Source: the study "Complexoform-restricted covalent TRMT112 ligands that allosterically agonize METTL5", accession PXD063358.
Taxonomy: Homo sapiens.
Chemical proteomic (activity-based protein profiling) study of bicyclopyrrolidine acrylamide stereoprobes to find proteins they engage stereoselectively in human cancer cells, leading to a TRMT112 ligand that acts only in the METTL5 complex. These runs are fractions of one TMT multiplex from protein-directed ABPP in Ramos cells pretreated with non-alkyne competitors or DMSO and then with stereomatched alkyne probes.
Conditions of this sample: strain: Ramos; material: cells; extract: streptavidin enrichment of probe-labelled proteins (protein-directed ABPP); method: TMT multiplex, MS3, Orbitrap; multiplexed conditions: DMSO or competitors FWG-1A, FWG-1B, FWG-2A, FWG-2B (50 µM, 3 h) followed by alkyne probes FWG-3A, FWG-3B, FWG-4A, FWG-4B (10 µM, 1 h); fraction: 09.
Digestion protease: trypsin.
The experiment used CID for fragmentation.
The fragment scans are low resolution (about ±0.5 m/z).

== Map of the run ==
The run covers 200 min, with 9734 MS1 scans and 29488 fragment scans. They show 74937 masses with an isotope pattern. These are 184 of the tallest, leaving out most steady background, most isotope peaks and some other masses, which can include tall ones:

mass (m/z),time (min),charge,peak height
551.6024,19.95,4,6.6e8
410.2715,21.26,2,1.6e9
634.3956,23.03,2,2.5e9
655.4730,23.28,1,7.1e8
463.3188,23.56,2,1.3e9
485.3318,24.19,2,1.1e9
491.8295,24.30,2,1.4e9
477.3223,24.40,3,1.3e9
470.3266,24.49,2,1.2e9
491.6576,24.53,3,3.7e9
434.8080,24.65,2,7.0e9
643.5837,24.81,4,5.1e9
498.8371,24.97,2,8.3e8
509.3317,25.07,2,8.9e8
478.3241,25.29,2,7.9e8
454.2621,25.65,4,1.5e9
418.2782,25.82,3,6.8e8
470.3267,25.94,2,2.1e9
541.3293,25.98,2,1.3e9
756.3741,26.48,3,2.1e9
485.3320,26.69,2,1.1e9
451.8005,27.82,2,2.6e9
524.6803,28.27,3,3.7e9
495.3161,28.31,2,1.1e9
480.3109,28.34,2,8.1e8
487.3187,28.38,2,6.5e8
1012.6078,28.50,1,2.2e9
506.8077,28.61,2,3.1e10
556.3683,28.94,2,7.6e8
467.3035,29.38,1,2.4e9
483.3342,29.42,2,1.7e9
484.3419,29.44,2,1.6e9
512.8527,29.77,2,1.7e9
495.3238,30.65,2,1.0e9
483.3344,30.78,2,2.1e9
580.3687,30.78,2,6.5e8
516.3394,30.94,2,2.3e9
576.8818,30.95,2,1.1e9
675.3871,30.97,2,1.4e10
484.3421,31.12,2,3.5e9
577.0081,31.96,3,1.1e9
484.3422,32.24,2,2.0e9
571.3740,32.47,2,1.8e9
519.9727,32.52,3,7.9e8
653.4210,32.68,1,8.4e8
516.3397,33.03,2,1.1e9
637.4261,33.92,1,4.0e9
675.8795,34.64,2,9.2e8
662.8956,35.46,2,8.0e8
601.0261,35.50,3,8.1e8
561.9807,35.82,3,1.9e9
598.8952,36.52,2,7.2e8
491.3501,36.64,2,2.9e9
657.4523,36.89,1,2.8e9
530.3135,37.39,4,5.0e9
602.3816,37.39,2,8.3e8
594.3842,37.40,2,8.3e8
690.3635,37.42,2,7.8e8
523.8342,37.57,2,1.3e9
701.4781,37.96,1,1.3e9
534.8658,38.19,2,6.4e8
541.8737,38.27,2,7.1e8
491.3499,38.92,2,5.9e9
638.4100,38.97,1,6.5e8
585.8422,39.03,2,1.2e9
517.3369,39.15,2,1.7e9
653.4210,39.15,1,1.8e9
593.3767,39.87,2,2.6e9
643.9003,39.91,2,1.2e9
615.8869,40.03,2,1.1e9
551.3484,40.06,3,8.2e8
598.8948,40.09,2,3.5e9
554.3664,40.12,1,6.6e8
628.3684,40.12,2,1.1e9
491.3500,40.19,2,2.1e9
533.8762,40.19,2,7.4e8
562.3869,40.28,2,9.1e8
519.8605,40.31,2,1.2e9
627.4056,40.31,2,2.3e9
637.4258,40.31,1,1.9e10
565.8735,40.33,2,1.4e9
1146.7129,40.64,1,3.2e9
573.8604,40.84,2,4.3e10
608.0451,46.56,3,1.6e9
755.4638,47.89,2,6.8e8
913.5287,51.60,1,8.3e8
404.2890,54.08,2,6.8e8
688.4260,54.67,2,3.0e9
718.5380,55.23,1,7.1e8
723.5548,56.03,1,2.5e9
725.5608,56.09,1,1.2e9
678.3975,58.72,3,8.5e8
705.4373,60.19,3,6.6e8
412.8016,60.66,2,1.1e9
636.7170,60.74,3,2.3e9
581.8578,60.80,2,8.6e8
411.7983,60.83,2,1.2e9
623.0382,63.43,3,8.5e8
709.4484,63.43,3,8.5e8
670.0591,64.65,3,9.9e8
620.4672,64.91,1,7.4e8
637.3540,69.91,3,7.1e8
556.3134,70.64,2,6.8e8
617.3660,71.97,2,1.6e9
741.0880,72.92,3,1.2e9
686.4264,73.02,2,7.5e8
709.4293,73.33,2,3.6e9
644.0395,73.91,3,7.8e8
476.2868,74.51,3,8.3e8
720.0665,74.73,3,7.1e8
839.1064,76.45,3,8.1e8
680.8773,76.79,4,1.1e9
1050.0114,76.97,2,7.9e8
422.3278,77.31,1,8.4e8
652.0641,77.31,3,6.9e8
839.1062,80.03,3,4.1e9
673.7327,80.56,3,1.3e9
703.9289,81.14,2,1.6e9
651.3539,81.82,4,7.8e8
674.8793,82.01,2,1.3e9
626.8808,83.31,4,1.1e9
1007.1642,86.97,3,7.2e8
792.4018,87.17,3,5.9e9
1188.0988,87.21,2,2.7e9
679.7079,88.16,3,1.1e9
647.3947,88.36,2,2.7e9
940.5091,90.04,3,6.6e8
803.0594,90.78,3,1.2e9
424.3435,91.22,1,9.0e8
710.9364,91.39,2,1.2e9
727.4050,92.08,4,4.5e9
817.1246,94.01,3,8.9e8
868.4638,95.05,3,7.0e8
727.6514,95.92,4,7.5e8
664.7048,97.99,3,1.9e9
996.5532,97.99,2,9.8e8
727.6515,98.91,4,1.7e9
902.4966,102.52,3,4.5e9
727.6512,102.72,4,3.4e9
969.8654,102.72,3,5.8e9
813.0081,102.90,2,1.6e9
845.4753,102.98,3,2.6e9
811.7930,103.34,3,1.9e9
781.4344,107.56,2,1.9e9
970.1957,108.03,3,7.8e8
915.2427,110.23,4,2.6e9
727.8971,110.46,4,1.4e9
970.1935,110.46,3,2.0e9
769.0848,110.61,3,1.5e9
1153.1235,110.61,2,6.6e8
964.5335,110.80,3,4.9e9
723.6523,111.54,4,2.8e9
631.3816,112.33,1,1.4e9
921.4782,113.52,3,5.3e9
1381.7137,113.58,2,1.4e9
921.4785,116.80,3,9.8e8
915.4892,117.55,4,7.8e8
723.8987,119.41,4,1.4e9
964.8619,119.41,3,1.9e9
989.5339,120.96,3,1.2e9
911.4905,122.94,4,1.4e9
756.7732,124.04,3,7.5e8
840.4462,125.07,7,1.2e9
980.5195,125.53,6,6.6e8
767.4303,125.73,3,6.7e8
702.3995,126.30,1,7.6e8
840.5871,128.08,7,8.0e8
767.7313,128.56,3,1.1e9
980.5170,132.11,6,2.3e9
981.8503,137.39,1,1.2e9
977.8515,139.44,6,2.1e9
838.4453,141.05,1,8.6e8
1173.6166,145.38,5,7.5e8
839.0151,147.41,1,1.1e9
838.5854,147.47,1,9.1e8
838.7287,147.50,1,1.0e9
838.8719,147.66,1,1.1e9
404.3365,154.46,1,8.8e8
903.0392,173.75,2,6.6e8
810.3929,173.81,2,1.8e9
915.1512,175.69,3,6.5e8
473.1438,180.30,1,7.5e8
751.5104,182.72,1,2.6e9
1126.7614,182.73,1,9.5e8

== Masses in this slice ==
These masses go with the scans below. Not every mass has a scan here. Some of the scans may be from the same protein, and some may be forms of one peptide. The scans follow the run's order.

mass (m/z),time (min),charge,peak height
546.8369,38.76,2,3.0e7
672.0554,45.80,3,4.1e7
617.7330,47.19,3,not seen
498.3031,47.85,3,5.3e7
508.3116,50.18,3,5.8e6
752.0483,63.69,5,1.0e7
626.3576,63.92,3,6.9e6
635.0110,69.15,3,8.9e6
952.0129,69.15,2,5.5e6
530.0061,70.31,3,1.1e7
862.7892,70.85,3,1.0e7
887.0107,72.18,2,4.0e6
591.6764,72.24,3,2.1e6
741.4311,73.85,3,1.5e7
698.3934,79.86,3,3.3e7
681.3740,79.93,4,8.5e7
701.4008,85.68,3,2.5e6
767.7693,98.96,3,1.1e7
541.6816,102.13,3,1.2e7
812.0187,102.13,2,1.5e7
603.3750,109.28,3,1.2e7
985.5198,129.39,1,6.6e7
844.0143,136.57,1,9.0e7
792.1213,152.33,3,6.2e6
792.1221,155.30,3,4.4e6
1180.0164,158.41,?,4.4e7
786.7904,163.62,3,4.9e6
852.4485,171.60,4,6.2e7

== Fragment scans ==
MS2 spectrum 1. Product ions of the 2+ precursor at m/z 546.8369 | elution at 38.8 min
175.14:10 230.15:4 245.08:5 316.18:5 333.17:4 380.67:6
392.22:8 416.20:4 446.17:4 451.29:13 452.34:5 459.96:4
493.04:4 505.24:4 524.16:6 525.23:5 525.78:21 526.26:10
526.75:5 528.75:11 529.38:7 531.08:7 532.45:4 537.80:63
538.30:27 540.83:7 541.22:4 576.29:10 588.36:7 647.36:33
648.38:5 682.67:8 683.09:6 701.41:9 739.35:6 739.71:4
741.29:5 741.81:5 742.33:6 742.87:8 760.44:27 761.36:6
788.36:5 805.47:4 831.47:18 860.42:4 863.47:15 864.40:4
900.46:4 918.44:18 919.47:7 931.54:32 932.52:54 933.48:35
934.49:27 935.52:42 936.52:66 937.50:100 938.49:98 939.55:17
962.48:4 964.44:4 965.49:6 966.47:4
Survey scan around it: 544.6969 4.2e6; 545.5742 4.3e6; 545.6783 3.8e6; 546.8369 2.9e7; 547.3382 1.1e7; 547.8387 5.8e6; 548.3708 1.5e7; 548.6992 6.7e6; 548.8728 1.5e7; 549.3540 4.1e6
Call: [+304.2071]-SLAALASR, 0.99
Source protein: Large ribosomal subunit protein bL20m (MRPL20, Q9BYC9)
Matched peaks:
- y1, 175.14
- y3, 333.17
- y4, 446.17
- y6, 588.36
- y7, 701.41
- b1, 392.22
- b2, 505.24
- b3, 576.29
- b4, 647.36
- b5, 760.44
- b6, 831.47
- b7, 918.44
- y2-NH3, 245.08
- y3-NH3, 316.18
- b7-H2O, 900.46
- precursor-H2O²⁺, 537.80
- b4 iso1, 648.38
- b5 iso1, 761.36
- b7 iso1, 919.47

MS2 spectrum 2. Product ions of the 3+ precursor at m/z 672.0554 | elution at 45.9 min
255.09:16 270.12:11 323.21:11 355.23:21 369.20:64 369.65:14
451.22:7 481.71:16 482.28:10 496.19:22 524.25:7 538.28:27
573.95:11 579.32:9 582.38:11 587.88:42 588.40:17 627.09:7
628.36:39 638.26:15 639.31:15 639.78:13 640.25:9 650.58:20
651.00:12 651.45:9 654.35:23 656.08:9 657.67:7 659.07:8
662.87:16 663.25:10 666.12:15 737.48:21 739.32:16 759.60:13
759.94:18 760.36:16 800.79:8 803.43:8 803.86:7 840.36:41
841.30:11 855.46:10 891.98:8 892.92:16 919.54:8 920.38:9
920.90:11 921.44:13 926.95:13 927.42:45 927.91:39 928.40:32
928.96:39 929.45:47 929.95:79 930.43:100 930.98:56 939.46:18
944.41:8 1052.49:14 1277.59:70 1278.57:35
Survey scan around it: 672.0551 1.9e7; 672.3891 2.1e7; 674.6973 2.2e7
Call: [+304.2071]-K[+304.2071]PQLVTGGESFSR, 0.95
Source protein: Phospholipase ABHD3 (ABHD3, Q8WU67)
Matched peaks:
- y4, 496.19
- y7, 739.32
- y8, 840.36
- y9, 939.46
- y10, 1052.49
- y12, 1277.59
- y12²⁺, 639.31
- b1, 737.48
- b1²⁺, 369.20
- b3²⁺, 481.71
- b4²⁺, 538.28
- b5²⁺, 587.88
- b6²⁺, 638.26
- b9²⁺, 759.94
- b10²⁺, 803.43
- b12²⁺, 920.90
- y9-H2O, 921.44
- precursor-H2O³⁺, 666.12
- y8 iso1, 841.30
- y12 iso1, 1278.57

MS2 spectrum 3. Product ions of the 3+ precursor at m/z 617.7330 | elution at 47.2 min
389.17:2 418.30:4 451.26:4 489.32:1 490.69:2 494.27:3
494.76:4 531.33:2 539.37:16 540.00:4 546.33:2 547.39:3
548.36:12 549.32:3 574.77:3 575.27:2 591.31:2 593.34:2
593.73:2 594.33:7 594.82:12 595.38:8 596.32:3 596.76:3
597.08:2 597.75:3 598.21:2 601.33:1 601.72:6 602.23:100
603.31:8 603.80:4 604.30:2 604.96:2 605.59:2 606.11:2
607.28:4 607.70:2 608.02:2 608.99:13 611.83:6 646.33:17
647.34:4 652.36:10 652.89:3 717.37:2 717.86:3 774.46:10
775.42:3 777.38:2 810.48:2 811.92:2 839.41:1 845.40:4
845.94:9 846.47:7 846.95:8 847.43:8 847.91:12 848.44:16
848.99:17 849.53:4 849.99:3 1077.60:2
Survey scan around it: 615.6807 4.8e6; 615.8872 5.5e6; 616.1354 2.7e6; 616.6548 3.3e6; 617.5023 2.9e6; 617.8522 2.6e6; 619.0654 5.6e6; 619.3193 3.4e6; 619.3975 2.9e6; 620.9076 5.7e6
Call: [+304.2071]-LLDQPK[+304.2071]PK[+304.2071], 0.99
Source protein: FERM, ARHGEF and pleckstrin domain-containing protein 2 (FARP2, O94887)
Matched peaks:
- y1, 451.26
- y2, 548.36
- y4²⁺, 539.37
- b1, 418.30
- b3, 646.33
- b4, 774.46
- y2 iso1, 549.32
- b3 iso1, 647.34
- b4 iso1, 775.42

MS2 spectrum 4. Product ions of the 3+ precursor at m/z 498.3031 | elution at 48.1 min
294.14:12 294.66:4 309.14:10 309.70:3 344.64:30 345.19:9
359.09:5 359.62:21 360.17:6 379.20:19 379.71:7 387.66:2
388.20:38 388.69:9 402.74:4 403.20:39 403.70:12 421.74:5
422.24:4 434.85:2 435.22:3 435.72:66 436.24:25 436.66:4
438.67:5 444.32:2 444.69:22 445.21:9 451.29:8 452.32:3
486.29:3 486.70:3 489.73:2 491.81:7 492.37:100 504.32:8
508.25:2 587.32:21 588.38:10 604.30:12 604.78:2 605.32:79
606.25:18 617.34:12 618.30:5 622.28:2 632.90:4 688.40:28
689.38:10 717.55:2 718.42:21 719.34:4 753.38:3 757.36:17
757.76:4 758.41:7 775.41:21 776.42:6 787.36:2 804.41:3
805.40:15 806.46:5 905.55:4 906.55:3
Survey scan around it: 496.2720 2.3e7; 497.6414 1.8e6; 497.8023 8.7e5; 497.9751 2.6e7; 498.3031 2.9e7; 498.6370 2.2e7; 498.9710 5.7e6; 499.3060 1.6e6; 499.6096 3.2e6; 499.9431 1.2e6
Call: [+304.2071]-QNDIIPGK[+304.2071], 0.60
Source protein: SMC5-SMC6 complex localization factor protein 2 (SLF2, Q8IX21), if the peptide is right
Matched peaks:
- y1, 451.29
- y2, 508.25
- y3, 605.32
- y4, 718.42
- y4²⁺, 359.62
- b4, 775.41
- b4²⁺, 388.20
- b5²⁺, 444.69
- y3-H2O, 587.32
- b4-H2O, 757.36
- b4-H2O²⁺, 379.20
- b5-H2O²⁺, 435.72
- precursor-H2O³⁺, 492.37
- y1 iso1, 452.32
- y3-H2O iso1, 588.38
- y3 iso1, 606.25
- y4 iso1, 719.34
- b4 iso1, 776.42

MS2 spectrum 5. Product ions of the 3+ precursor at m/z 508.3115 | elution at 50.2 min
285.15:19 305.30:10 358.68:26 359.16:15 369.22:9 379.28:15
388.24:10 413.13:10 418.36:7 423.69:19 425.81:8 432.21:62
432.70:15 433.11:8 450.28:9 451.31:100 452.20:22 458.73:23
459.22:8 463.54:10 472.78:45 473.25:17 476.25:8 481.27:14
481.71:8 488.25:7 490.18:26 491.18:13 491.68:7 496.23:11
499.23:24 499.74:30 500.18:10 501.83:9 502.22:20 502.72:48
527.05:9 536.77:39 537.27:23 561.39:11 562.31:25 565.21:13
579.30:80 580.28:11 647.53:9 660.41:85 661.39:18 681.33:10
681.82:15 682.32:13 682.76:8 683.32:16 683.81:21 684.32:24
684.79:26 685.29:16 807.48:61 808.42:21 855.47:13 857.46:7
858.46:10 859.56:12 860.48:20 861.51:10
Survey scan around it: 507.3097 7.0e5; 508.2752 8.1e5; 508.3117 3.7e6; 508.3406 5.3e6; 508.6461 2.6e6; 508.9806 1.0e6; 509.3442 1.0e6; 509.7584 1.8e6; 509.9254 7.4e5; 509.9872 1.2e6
Call: [+304.2071]-ILEFHQK[+304.2071], 0.95
Source protein: FERM, ARHGEF and pleckstrin domain-containing protein 2 (FARP2, O94887)
Matched peaks:
- y1, 451.31
- y2, 579.30
- y4²⁺, 432.21
- b1, 418.36
- b3, 660.41
- b4, 807.48
- b5²⁺, 472.78
- b6²⁺, 536.77
- y2-H2O, 561.39
- precursor-H2O³⁺, 502.72
- y1 iso1, 452.20
- y2 iso1, 580.28
- b3 iso1, 661.39
- b4 iso1, 808.42

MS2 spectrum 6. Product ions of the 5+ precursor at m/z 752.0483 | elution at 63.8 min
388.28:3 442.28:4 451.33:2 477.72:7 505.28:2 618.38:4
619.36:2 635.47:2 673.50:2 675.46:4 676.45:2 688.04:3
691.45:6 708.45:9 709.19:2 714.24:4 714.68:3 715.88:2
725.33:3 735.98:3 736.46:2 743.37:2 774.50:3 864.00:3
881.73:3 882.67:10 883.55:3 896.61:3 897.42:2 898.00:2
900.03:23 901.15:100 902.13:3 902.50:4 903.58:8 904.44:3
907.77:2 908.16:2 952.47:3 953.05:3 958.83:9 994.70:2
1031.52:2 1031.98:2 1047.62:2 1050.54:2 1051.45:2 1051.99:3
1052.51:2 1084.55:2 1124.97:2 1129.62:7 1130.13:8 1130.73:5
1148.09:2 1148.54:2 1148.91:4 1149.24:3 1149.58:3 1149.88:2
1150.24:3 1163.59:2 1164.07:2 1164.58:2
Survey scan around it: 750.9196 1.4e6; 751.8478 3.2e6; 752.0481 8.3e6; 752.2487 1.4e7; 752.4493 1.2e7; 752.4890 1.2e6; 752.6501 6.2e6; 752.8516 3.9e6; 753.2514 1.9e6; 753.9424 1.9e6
Call: [+304.2071]-SLIGVEYK[+304.2071]PVSATGAEDK[+304.2071]DK[+304.2071]K[+304.2071], 0.99
Source protein: Bifunctional glutamate/proline--tRNA ligase (EPRS1, P07814)
Matched peaks:
- b3, 618.38
- b4, 675.46
- b5, 774.50
- b6, 903.58
- b19³⁺, 958.83
- b11-H2O²⁺, 882.67
- b3 iso1, 619.36
- b4 iso1, 676.45
- b6 iso1, 904.44

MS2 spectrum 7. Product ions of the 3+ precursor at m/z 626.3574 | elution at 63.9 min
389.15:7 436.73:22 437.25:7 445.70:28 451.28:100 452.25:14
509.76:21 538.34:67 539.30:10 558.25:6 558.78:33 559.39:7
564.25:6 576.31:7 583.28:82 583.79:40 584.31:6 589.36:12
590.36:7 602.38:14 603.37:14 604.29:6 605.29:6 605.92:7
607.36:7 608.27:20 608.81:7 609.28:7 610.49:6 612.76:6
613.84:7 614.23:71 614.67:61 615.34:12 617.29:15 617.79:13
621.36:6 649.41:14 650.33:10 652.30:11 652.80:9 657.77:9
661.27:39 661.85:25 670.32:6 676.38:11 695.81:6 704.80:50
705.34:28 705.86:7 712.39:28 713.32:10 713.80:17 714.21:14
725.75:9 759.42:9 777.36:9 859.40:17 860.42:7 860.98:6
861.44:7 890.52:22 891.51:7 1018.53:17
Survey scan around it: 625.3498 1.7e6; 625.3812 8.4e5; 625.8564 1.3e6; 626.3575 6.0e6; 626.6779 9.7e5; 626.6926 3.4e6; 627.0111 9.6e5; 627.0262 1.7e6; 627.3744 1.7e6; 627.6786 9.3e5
Call: [+304.2071]-SAINSLQFSSSK[+304.2071], 0.99
Source protein: Cell cycle checkpoint protein RAD17 (RAD17, O75943)
Matched peaks:
- y1, 451.28
- y2, 538.34
- y4, 712.39
- y5, 859.40
- b3, 576.31
- b5, 777.36
- b6, 890.52
- b6²⁺, 445.70
- b7, 1018.53
- b7²⁺, 509.76
- b8²⁺, 583.28
- b10²⁺, 670.32
- b11²⁺, 713.80
- y3-H2O, 607.36
- b3-H2O, 558.25
- b5-H2O, 759.42
- b6-H2O²⁺, 436.73
- b9-H2O²⁺, 617.79
- b10-H2O²⁺, 661.27
- b11-H2O²⁺, 704.80
- y1 iso1, 452.25
- y2 iso1, 539.30
- y4 iso1, 713.32
- y5 iso1, 860.42
- b6 iso1, 891.51

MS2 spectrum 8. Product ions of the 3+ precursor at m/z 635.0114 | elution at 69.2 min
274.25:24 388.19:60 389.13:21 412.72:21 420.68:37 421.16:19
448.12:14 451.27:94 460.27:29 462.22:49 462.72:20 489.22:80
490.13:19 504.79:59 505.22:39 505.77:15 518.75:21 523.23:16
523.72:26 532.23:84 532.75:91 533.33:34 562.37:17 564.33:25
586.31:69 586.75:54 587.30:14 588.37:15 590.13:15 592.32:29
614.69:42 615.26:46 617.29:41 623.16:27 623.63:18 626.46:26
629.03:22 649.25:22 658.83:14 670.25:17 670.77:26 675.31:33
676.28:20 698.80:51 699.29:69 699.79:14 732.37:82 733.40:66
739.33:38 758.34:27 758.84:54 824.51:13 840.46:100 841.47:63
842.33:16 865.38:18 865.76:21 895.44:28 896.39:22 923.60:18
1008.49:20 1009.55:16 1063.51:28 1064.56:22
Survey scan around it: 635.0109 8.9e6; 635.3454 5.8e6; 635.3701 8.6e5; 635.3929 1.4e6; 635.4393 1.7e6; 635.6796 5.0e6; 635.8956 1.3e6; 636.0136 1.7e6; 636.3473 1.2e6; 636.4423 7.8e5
Call: [+304.2071]-TSVFTPAYGSVTNVR, 0.99
Source protein: Ras association domain-containing protein 2 (RASSF2, P50749) (or a close relative)
Matched peaks:
- y2, 274.25
- y3, 388.19
- y4, 489.22
- y5, 588.37
- y6, 675.31
- y7, 732.37
- y8, 895.44
- y8²⁺, 448.12
- y10, 1063.51
- y10²⁺, 532.75
- b3, 592.32
- b4, 739.33
- b5, 840.46
- b7, 1008.49
- b7²⁺, 504.79
- b8²⁺, 586.31
- b9²⁺, 615.26
- b10²⁺, 658.83
- b12²⁺, 758.84
- b14²⁺, 865.38
- b11-H2O²⁺, 698.80
- a3, 564.33
- precursor-H2O³⁺, 629.03
- y3 iso1, 389.13
- y4 iso1, 490.13
- b5 iso1, 841.47
- y10 iso1, 1064.56

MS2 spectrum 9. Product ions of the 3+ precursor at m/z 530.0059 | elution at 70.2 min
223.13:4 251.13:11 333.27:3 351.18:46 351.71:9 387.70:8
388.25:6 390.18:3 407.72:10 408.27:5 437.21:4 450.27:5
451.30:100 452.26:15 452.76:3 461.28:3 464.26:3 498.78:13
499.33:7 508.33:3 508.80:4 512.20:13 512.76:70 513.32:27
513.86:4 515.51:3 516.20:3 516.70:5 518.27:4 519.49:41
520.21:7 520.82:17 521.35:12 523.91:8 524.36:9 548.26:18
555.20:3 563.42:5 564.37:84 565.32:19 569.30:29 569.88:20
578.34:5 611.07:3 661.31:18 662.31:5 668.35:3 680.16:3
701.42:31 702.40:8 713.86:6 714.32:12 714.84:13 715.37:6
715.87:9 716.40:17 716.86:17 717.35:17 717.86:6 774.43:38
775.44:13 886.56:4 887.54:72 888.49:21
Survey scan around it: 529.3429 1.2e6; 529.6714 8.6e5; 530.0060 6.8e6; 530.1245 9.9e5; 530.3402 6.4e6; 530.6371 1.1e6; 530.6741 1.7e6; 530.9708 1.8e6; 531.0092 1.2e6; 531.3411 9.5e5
Call: [+304.2071]-NELLLHLK[+304.2071], 0.99
Source protein: Ras association domain-containing protein 2 (RASSF2, P50749)
Matched peaks:
- y1, 451.30
- y2, 564.37
- y3, 701.42
- y3²⁺, 351.18
- y4²⁺, 407.72
- y5²⁺, 464.26
- y6²⁺, 520.82
- b2, 548.26
- b3, 661.31
- b4, 774.43
- b4²⁺, 387.70
- b5, 887.54
- b6²⁺, 512.76
- b7²⁺, 569.30
- a2, 520.21
- precursor-H2O³⁺, 524.36
- y1 iso1, 452.26
- y2 iso1, 565.32
- b3 iso1, 662.31
- y3 iso1, 702.40
- b4 iso1, 775.44
- b5 iso1, 888.49

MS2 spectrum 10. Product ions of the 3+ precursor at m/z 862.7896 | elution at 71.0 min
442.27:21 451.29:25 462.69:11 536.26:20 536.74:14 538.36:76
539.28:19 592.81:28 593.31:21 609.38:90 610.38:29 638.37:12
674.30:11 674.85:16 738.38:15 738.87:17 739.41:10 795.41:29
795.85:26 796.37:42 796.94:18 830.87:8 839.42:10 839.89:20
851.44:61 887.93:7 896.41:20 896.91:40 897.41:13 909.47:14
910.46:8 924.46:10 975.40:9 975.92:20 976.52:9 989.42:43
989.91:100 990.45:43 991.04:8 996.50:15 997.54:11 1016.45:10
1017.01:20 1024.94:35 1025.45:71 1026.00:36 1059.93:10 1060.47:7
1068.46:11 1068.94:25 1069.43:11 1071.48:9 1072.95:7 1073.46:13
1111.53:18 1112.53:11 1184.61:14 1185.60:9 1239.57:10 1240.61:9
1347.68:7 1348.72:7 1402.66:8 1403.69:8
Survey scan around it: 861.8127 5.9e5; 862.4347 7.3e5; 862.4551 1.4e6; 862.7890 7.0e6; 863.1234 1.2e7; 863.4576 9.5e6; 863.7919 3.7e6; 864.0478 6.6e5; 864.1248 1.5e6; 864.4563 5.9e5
Call: [+304.2071]-HPVTGQFLYQDSNWASK[+304.2071], 0.99
Source protein: Transferrin receptor protein 1 (TFRC, P02786)
Matched peaks:
- y1, 451.29
- y2, 538.36
- y3, 609.38
- y4, 795.41
- y5, 909.47
- y6, 996.50
- y7, 1111.53
- y8, 1239.57
- y9, 1402.66
- y16²⁺, 1072.95
- b1, 442.27
- b3, 638.37
- b6²⁺, 462.69
- b7, 1071.48
- b7²⁺, 536.26
- b8, 1184.61
- b8²⁺, 592.81
- b9, 1347.68
- b9²⁺, 674.85
- b10²⁺, 738.87
- b11²⁺, 795.85
- b12²⁺, 839.89
- b13²⁺, 896.91
- b14²⁺, 989.91
- b15²⁺, 1025.45
- b16²⁺, 1068.46
- b16-NH3²⁺, 1060.47
- b6 or y13²⁺, 924.46
- y5 iso1, 910.46
- y6 iso1, 997.54
- y7 iso1, 1112.53
- b8 iso1, 1185.60
- y8 iso1, 1240.61
- b9 iso1, 1348.72
- y9 iso1, 1403.69

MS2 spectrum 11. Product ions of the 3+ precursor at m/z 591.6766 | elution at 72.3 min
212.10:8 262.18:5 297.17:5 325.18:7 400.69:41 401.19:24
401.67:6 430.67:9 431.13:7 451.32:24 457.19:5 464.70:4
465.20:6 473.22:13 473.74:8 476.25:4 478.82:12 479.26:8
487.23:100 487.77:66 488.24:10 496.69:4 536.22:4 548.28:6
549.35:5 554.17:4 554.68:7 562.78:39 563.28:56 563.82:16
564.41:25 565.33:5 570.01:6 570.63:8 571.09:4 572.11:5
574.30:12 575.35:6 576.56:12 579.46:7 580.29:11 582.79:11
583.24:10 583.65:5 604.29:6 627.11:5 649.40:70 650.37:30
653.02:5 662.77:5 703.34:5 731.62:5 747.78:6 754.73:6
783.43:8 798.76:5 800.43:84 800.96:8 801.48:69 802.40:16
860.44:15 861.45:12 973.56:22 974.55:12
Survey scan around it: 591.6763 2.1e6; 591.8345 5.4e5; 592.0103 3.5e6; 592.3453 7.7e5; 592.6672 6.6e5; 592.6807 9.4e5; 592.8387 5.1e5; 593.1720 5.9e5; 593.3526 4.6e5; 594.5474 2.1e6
Call: [+304.2071]-SSGLPNIPVQTISR, 0.99
Source protein: Transferrin receptor protein 1 (TFRC, P02786)
Matched peaks:
- y2, 262.18
- y4, 476.25
- y5, 604.29
- y6, 703.34
- y7, 800.43
- y7²⁺, 400.69
- y8²⁺, 457.19
- y10²⁺, 563.28
- b2, 479.26
- b3, 536.22
- b6, 860.44
- b7, 973.56
- b7²⁺, 487.23
- y7-NH3, 783.43
- b9-H2O²⁺, 576.56
- a2, 451.32
- b4 or b10²⁺, 649.40
- b7 iso1, 974.55

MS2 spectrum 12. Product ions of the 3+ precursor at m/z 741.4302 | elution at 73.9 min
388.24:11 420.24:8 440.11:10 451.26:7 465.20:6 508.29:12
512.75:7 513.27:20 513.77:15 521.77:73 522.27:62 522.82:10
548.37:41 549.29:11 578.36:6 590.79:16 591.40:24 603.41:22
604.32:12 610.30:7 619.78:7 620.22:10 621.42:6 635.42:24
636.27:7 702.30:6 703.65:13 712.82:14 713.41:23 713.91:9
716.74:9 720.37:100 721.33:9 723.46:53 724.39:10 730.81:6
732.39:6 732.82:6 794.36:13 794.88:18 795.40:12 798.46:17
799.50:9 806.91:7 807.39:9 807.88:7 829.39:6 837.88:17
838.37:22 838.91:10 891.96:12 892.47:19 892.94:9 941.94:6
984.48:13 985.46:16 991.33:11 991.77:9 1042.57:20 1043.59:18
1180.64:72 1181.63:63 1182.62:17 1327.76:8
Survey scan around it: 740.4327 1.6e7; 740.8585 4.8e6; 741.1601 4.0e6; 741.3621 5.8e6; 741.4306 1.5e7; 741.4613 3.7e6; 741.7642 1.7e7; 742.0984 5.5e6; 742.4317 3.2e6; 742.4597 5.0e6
Call: NPEVGLK[+304.2071]PVWYSPK[+304.2071], 0.99
Source protein: Bifunctional glutamate/proline--tRNA ligase (EPRS1, P07814)
Matched peaks:
- y1, 451.26
- y2, 548.37
- y3, 635.42
- y4, 798.46
- y5, 984.48
- y7, 1180.64
- y7²⁺, 590.79
- y8²⁺, 807.39
- y10²⁺, 892.47
- b4, 440.11
- b6, 610.30
- b7, 1042.57
- b7²⁺, 521.77
- b9²⁺, 620.22
- b10²⁺, 713.41
- b11²⁺, 794.36
- b12²⁺, 837.88
- b7-H2O²⁺, 512.75
- y2 iso1, 549.29
- y3 iso1, 636.27
- y4 iso1, 799.50
- y7 iso1, 1181.63

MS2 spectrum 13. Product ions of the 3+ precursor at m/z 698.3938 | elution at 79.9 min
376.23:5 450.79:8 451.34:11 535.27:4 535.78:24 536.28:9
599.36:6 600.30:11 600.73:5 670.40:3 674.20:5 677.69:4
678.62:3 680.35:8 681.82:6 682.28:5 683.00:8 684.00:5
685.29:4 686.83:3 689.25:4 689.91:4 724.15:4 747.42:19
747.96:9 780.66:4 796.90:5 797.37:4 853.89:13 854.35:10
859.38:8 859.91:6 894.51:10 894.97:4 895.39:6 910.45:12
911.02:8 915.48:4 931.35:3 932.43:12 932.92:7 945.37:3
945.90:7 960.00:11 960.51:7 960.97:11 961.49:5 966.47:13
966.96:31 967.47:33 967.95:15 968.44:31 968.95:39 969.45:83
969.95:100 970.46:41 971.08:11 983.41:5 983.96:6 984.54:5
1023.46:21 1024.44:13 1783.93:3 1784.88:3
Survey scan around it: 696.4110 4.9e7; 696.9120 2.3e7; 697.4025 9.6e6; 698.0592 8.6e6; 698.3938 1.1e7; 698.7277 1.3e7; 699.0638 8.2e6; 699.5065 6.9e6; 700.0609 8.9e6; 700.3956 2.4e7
Call: [+304.2071]-AFK[+304.2071]DEYMVNLVR, 0.90
Source protein: Large ribosomal subunit protein mL39 (MRPL39, Q9NYK5)
Matched peaks:
- y5, 600.30
- y7, 894.51
- y8, 1023.46
- y11²⁺, 859.38
- b1, 376.23
- b4²⁺, 535.78
- b6²⁺, 681.82
- b7²⁺, 747.42
- b8²⁺, 796.90
- b9²⁺, 853.89
- b10²⁺, 910.45
- b11²⁺, 960.00
- y8 iso1, 1024.44

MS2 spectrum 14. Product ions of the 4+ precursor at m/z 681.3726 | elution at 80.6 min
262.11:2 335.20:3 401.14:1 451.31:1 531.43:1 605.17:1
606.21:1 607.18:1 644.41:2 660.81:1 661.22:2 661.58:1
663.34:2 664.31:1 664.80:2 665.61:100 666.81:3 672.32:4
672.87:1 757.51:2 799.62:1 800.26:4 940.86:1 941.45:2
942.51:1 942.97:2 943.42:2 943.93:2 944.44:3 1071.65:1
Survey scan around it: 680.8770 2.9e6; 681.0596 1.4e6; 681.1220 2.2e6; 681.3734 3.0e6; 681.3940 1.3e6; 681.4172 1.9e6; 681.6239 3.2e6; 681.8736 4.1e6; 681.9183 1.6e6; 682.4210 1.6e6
Call: unassigned

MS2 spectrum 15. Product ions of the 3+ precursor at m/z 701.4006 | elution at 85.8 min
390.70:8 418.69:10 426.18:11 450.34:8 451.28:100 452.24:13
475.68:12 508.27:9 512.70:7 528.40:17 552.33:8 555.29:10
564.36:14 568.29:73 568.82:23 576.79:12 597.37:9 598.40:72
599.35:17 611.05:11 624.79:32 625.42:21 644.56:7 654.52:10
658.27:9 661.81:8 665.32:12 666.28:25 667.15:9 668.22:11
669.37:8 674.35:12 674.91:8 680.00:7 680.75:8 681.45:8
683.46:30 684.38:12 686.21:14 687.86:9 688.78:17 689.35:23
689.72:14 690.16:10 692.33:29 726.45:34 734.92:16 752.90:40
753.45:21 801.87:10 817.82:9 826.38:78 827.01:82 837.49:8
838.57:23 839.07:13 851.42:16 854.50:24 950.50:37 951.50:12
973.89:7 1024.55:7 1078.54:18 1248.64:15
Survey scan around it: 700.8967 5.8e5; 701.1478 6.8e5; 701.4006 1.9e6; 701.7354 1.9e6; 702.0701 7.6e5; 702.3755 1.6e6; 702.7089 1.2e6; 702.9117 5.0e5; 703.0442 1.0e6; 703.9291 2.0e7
Call: [+304.2071]-LSQM[+15.9949]AVQGLQQFK[+304.2071], 0.99
Source protein: Translocation protein SEC63 homolog (SEC63, Q9UGP8)
Matched peaks:
- y1, 451.28
- y2, 598.40
- y3, 726.45
- y4, 854.50
- y6, 1024.55
- y6²⁺, 512.70
- y7²⁺, 576.79
- y9²⁺, 661.81
- b5, 851.42
- b6, 950.50
- b6²⁺, 475.68
- b7, 1078.54
- b8²⁺, 568.29
- b9, 1248.64
- b9²⁺, 624.79
- b10²⁺, 689.35
- b11²⁺, 752.90
- b12²⁺, 826.38
- y4-NH3, 837.49
- b10-H2O²⁺, 680.00
- y1 iso1, 452.24
- y2 iso1, 599.35
- b6 iso1, 951.50

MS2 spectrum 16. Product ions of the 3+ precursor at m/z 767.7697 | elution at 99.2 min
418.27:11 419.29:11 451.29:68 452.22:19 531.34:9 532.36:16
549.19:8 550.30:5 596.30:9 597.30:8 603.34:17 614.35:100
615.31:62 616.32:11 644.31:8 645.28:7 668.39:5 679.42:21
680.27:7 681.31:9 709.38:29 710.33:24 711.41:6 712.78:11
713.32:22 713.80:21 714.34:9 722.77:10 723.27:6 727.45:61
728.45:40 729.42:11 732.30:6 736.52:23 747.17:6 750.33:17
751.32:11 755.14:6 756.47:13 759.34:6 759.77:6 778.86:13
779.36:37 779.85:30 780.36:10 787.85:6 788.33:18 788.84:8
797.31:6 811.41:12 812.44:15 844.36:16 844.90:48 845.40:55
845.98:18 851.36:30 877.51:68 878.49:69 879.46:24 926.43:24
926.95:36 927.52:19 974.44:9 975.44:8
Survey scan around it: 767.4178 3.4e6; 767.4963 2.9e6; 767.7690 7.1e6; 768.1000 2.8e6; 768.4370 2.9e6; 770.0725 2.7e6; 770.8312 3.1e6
Call: [+304.2071]-YQLPAPPESSSILYK[+304.2071], 0.99
Source protein: TBC1 domain family member 31 (TBC1D31, Q96DN5)
Matched peaks:
- y1, 451.29
- y2, 614.35
- y3, 727.45
- y5, 927.52
- y10²⁺, 712.78
- b2, 596.30
- b3, 709.38
- b5, 877.51
- b9²⁺, 644.31
- b13²⁺, 844.90
- y1 iso1, 452.22

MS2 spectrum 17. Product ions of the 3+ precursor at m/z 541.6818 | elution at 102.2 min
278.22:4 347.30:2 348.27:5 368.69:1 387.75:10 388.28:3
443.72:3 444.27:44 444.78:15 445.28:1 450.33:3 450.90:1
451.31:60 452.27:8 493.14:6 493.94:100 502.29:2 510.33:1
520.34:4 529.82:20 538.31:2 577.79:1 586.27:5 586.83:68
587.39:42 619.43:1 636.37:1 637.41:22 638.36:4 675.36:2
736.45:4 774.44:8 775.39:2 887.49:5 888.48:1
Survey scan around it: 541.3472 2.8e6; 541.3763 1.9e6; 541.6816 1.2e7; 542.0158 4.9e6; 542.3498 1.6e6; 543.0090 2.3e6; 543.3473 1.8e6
Call: [+304.2071]-DLAAVLVVSK[+304.2071], 0.99
Source protein: NACHT, LRR and PYD domains-containing protein 7 (NLRP7, Q8WX94)
Matched peaks:
- y1, 451.31
- y2, 538.31
- y3, 637.41
- y4, 736.45
- b4, 675.36
- b5, 774.44
- b5²⁺, 387.75
- b6, 887.49
- b6²⁺, 444.27
- b7²⁺, 493.94
- b9²⁺, 586.83
- y2-H2O, 520.34
- b3-H2O, 586.27
- y1 iso1, 452.27
- y3 iso1, 638.36
- b5 iso1, 775.39
- b6 iso1, 888.48

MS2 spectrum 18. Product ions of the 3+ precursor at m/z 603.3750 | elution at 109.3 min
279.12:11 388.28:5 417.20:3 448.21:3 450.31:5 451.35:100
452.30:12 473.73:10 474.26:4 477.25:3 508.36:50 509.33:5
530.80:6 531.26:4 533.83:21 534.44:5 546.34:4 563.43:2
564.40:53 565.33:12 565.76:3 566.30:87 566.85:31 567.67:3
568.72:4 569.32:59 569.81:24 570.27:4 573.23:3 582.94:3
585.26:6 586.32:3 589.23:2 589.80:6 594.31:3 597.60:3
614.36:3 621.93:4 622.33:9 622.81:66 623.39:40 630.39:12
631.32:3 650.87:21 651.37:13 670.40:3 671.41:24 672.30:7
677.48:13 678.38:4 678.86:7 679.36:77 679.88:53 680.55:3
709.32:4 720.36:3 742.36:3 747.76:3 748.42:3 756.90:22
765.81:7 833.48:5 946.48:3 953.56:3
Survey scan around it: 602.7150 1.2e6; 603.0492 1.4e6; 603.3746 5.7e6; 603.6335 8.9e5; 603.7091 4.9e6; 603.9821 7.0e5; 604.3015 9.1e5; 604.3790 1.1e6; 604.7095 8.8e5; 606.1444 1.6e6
Call: [+304.2071]-SQAEIINALLK[+304.2071], 0.90
Source protein: HEAT repeat-containing protein 3 (HEATR3, Q7Z4Q2)
Matched peaks:
- y1, 451.35
- y2, 564.40
- y3, 677.48
- y4, 748.42
- b4, 720.36
- b5, 833.48
- b6, 946.48
- b6²⁺, 473.73
- b8²⁺, 566.30
- b9²⁺, 622.81
- b10²⁺, 679.36
- a3, 563.43
- y1 iso1, 452.30
- y2 iso1, 565.33
- y3 iso1, 678.38

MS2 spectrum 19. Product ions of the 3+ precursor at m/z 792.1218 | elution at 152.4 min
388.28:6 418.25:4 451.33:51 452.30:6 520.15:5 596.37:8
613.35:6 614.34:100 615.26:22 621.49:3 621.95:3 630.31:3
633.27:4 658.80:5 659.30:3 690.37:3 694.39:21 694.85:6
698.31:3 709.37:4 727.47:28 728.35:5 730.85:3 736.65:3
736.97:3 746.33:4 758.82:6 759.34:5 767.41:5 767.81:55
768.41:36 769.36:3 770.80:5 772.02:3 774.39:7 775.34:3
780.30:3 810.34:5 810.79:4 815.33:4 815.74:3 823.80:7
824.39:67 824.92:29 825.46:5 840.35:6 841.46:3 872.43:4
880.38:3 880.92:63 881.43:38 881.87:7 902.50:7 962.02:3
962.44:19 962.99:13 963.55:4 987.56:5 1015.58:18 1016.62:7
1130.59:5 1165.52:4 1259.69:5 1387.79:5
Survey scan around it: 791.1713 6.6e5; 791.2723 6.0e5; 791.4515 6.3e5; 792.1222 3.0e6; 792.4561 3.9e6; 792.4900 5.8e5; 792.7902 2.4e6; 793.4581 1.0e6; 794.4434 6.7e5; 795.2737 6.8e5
Call: [+304.2071]-LSANVLLDEGAM[+15.9949]LLYK[+304.2071], 0.99
Source protein: NACHT, LRR and PYD domains-containing protein 7 (NLRP7, Q8WX94)
Matched peaks:
- y1, 451.33
- y2, 614.34
- y3, 727.47
- y5, 987.56
- y10²⁺, 736.97
- b1, 418.25
- b4, 690.37
- b6, 902.50
- b7, 1015.58
- b8, 1130.59
- b9, 1259.69
- b9²⁺, 630.31
- b10²⁺, 658.80
- b11, 1387.79
- b11²⁺, 694.39
- b12²⁺, 767.81
- b13²⁺, 824.39
- b14²⁺, 880.92
- b15²⁺, 962.44
- y2-H2O, 596.37
- y3-H2O, 709.37
- y1 iso1, 452.30
- y2 iso1, 615.26
- y3 iso1, 728.35
- b7 iso1, 1016.62

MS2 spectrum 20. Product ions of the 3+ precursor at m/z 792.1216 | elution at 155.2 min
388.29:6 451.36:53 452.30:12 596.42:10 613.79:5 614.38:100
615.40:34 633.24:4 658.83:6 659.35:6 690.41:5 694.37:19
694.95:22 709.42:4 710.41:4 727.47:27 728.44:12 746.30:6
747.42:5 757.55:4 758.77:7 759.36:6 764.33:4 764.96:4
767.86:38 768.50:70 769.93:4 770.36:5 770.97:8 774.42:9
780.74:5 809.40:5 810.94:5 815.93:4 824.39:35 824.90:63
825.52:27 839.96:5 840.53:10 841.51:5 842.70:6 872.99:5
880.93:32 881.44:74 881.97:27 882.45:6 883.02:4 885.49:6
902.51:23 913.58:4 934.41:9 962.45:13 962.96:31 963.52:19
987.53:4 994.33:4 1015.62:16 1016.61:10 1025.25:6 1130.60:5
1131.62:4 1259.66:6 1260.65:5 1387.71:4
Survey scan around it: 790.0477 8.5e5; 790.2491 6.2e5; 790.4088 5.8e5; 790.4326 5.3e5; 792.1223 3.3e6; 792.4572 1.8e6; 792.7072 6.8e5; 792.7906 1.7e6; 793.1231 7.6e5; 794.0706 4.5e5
The same precursor as scan 19, but 3 min later. Shared peaks include that scan's b10²⁺, b11, b11²⁺, b12²⁺, y1, y2, y3 and y5.
Call: [+304.2071]-LSANVLLDEGAM[+15.9949]LLYK[+304.2071], 0.99
Source protein: NACHT, LRR and PYD domains-containing protein 7 (NLRP7, Q8WX94)
Matched peaks:
- y1, 451.36
- y2, 614.38
- y3, 727.47
- y4, 840.53
- y5, 987.53
- b4, 690.41
- b6, 902.51
- b7, 1015.62
- b8, 1130.60
- b9, 1259.66
- b10²⁺, 658.83
- b11, 1387.71
- b11²⁺, 694.37
- b12²⁺, 767.86
- b13²⁺, 824.90
- b14²⁺, 881.44
- b15²⁺, 962.96
- y2-H2O, 596.42
- y3-H2O, 709.42
- b6-NH3, 885.49
- y1 iso1, 452.30
- y2 iso1, 615.40
- y3 iso1, 728.44
- y4 iso1, 841.51
- b7 iso1, 1016.61
- b8 iso1, 1131.62
- b9 iso1, 1260.65

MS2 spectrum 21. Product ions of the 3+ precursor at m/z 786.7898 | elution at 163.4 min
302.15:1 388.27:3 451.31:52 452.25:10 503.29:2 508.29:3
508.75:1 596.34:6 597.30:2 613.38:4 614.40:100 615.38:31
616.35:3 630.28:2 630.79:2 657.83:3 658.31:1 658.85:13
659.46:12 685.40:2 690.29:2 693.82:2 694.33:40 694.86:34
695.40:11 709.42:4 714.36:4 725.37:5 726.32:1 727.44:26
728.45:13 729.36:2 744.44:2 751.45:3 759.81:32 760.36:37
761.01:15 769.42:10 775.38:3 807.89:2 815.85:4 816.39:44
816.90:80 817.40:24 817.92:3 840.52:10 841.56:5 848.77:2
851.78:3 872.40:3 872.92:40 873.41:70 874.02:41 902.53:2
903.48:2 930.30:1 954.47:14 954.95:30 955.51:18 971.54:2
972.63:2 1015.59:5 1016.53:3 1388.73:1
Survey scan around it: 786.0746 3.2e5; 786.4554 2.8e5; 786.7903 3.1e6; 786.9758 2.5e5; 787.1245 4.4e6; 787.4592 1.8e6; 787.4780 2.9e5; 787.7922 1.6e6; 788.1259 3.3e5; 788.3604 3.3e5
Against scan 20, this peptide measures about 16.00 Da lighter. Recurring here: that scan's b6, b7, b10²⁺, b11²⁺, y1, y2, y3 and y4. Moved by the same mass, divided by the ion's charge: that scan's b12²⁺ to 760.36, b13²⁺ to 816.90, b14²⁺ to 873.41, b15²⁺ to 954.95, y5 to 971.54.
Call: [+304.2071]-LSANVLLDEGAMLLYK[+304.2071], 0.99
Source protein: NACHT, LRR and PYD domains-containing protein 7 (NLRP7, Q8WX94)
Matched peaks:
- y1, 451.31
- y2, 614.40
- y3, 727.44
- y4, 840.52
- y5, 971.54
- b6, 902.53
- b7, 1015.59
- b10²⁺, 658.85
- b11²⁺, 694.33
- b12²⁺, 760.36
- b13²⁺, 816.90
- b14²⁺, 873.41
- b15²⁺, 954.95
- y2-H2O, 596.34
- y3-H2O, 709.42
- b11-H2O²⁺, 685.40
- y1 iso1, 452.25
- y2-H2O iso1, 597.30
- y2 iso1, 615.38
- y3 iso1, 728.45
- y4 iso1, 841.56
- b6 iso1, 903.48
- y5 iso1, 972.63
- b7 iso1, 1016.53

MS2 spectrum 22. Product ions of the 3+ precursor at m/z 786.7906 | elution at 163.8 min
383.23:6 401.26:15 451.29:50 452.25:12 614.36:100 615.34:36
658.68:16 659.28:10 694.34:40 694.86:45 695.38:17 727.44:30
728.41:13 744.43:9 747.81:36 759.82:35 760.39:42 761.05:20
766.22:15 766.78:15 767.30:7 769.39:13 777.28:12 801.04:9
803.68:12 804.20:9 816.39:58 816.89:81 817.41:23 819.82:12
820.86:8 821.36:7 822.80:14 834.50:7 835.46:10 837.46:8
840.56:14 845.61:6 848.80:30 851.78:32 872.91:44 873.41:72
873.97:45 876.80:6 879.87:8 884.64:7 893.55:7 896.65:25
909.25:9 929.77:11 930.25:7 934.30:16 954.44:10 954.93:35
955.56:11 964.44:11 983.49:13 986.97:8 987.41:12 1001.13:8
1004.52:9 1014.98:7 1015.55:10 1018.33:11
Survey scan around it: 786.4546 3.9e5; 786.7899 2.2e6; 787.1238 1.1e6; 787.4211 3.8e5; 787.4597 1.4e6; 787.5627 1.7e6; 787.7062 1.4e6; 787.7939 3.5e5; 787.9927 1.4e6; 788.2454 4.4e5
The same precursor as scan 21 and at about the same time. The peaks in common include scan 21's b12²⁺, b13²⁺, b14²⁺, b15²⁺, y1, y2, y3 and y4.
Call: [+304.2071]-LSANVLLDEGAMLLYK[+304.2071], 0.99
Source protein: NACHT, LRR and PYD domains-containing protein 7 (NLRP7, Q8WX94)
Matched peaks:
- y1, 451.29
- y2, 614.36
- y3, 727.44
- y4, 840.56
- y12²⁺, 835.46
- b7, 1015.55
- b11²⁺, 694.86
- b12²⁺, 760.39
- b13²⁺, 816.89
- b14²⁺, 873.41
- b15²⁺, 954.93
- b6-H2O, 884.64
- y1 iso1, 452.25
- y2 iso1, 615.34
- y3 iso1, 728.41

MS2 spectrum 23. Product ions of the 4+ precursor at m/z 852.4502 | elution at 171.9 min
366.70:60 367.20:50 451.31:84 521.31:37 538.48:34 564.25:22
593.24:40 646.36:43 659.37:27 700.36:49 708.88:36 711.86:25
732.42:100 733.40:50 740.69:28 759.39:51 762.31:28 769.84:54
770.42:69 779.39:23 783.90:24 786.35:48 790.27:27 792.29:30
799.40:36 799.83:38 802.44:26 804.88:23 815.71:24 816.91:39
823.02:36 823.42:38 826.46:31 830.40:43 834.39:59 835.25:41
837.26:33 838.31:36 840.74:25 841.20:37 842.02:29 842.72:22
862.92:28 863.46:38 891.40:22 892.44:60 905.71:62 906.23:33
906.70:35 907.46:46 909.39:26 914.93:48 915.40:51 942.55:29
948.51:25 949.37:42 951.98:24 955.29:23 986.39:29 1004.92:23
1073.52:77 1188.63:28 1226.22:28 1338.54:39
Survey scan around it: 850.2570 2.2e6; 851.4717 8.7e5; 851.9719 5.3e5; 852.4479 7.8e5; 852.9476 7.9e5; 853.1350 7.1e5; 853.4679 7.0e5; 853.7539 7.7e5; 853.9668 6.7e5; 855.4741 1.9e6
Call: [+304.2071]-VSNSPSQAIEVVELASAFSLPIC[+57.0215]EGLTQR, 0.60
Source protein: Small ribosomal subunit protein mS39 (PTCD3, Q96EY7), if the peptide is right
Matched peaks:
- y7, 863.46
- y9, 1073.52
- y14²⁺, 790.27
- b9, 1188.63
- b10²⁺, 659.37
- b15²⁺, 915.40
- b7-H2O, 986.39
- b15-H2O²⁺, 906.23

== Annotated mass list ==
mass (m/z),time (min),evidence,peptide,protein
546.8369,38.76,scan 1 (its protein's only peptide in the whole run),[+304.2071]-SLAALASR,MRPL20 (rests on one peptide)
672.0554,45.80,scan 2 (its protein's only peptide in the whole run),[+304.2071]-K[+304.2071]PQLVTGGESFSR,ABHD3 (rests on one peptide)
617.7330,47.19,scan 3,[+304.2071]-LLDQPK[+304.2071]PK[+304.2071],FARP2
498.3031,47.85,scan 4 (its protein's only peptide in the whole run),[+304.2071]-QNDIIPGK[+304.2071] (uncertain),"SLF2, if the peptide is right (rests on one peptide)"
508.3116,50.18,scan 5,[+304.2071]-ILEFHQK[+304.2071],FARP2
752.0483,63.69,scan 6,[+304.2071]-SLIGVEYK[+304.2071]PVSATGAEDK[+304.2071]DK[+304.2071]K[+304.2071],EPRS1
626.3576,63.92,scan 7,[+304.2071]-SAINSLQFSSSK[+304.2071],RAD17
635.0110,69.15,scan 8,[+304.2071]-TSVFTPAYGSVTNVR,RASSF2 (or a close relative)
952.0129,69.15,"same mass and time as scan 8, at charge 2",[+304.2071]-TSVFTPAYGSVTNVR,RASSF2 (or a close relative)
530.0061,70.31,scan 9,[+304.2071]-NELLLHLK[+304.2071],RASSF2
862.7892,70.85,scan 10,[+304.2071]-HPVTGQFLYQDSNWASK[+304.2071],TFRC
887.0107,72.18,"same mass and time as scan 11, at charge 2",[+304.2071]-SSGLPNIPVQTISR,TFRC
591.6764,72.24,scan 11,[+304.2071]-SSGLPNIPVQTISR,TFRC
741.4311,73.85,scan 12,NPEVGLK[+304.2071]PVWYSPK[+304.2071],EPRS1
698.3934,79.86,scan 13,[+304.2071]-AFK[+304.2071]DEYMVNLVR,MRPL39
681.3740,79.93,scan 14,unlabelled,-
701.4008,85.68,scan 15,[+304.2071]-LSQM[+15.9949]AVQGLQQFK[+304.2071],SEC63
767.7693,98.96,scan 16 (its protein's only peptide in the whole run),[+304.2071]-YQLPAPPESSSILYK[+304.2071],TBC1D31 (rests on one peptide)
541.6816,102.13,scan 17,[+304.2071]-DLAAVLVVSK[+304.2071],NLRP7
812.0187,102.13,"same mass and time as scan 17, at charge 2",[+304.2071]-DLAAVLVVSK[+304.2071],NLRP7
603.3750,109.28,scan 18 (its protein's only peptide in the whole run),[+304.2071]-SQAEIINALLK[+304.2071],HEATR3 (rests on one peptide)
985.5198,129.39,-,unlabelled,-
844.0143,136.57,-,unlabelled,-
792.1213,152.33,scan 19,[+304.2071]-LSANVLLDEGAM[+15.9949]LLYK[+304.2071],NLRP7
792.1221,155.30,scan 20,[+304.2071]-LSANVLLDEGAM[+15.9949]LLYK[+304.2071],NLRP7
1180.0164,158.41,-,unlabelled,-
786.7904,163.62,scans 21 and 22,[+304.2071]-LSANVLLDEGAMLLYK[+304.2071],NLRP7
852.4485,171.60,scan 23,[+304.2071]-VSNSPSQAIEVVELASAFSLPIC[+57.0215]EGLTQR (uncertain),"PTCD3, if the peptide is right"

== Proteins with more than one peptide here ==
- Scans 3 and 5: 2 peptides of FERM, ARHGEF and pleckstrin domain-containing protein 2 (FARP2, O94887). These scans cover residues 200-206 and 322-329 of its 1054 residues.
- Scans 6 and 12: 2 peptides of Bifunctional glutamate/proline--tRNA ligase (EPRS1, P07814). These scans cover residues 536-549 and 944-964 of its 1512 residues.
- Scans 8 and 9: 2 peptides of Ras association domain-containing protein 2 (RASSF2, P50749). These scans cover residues 21-28 and 180-194 of its 326 residues. 1 of the peptides could also come from a close relative.
- Scans 10 and 11: 2 peptides of Transferrin receptor protein 1 (TFRC, P02786). These scans cover residues 326-339 and 515-531 of its 760 residues.
- Scans 17, 19, 20, 21 and 22: 2 peptides of NACHT, LRR and PYD domains-containing protein 7 (NLRP7, Q8WX94). These scans cover residues 796-811 and 837-846 of its 980 residues.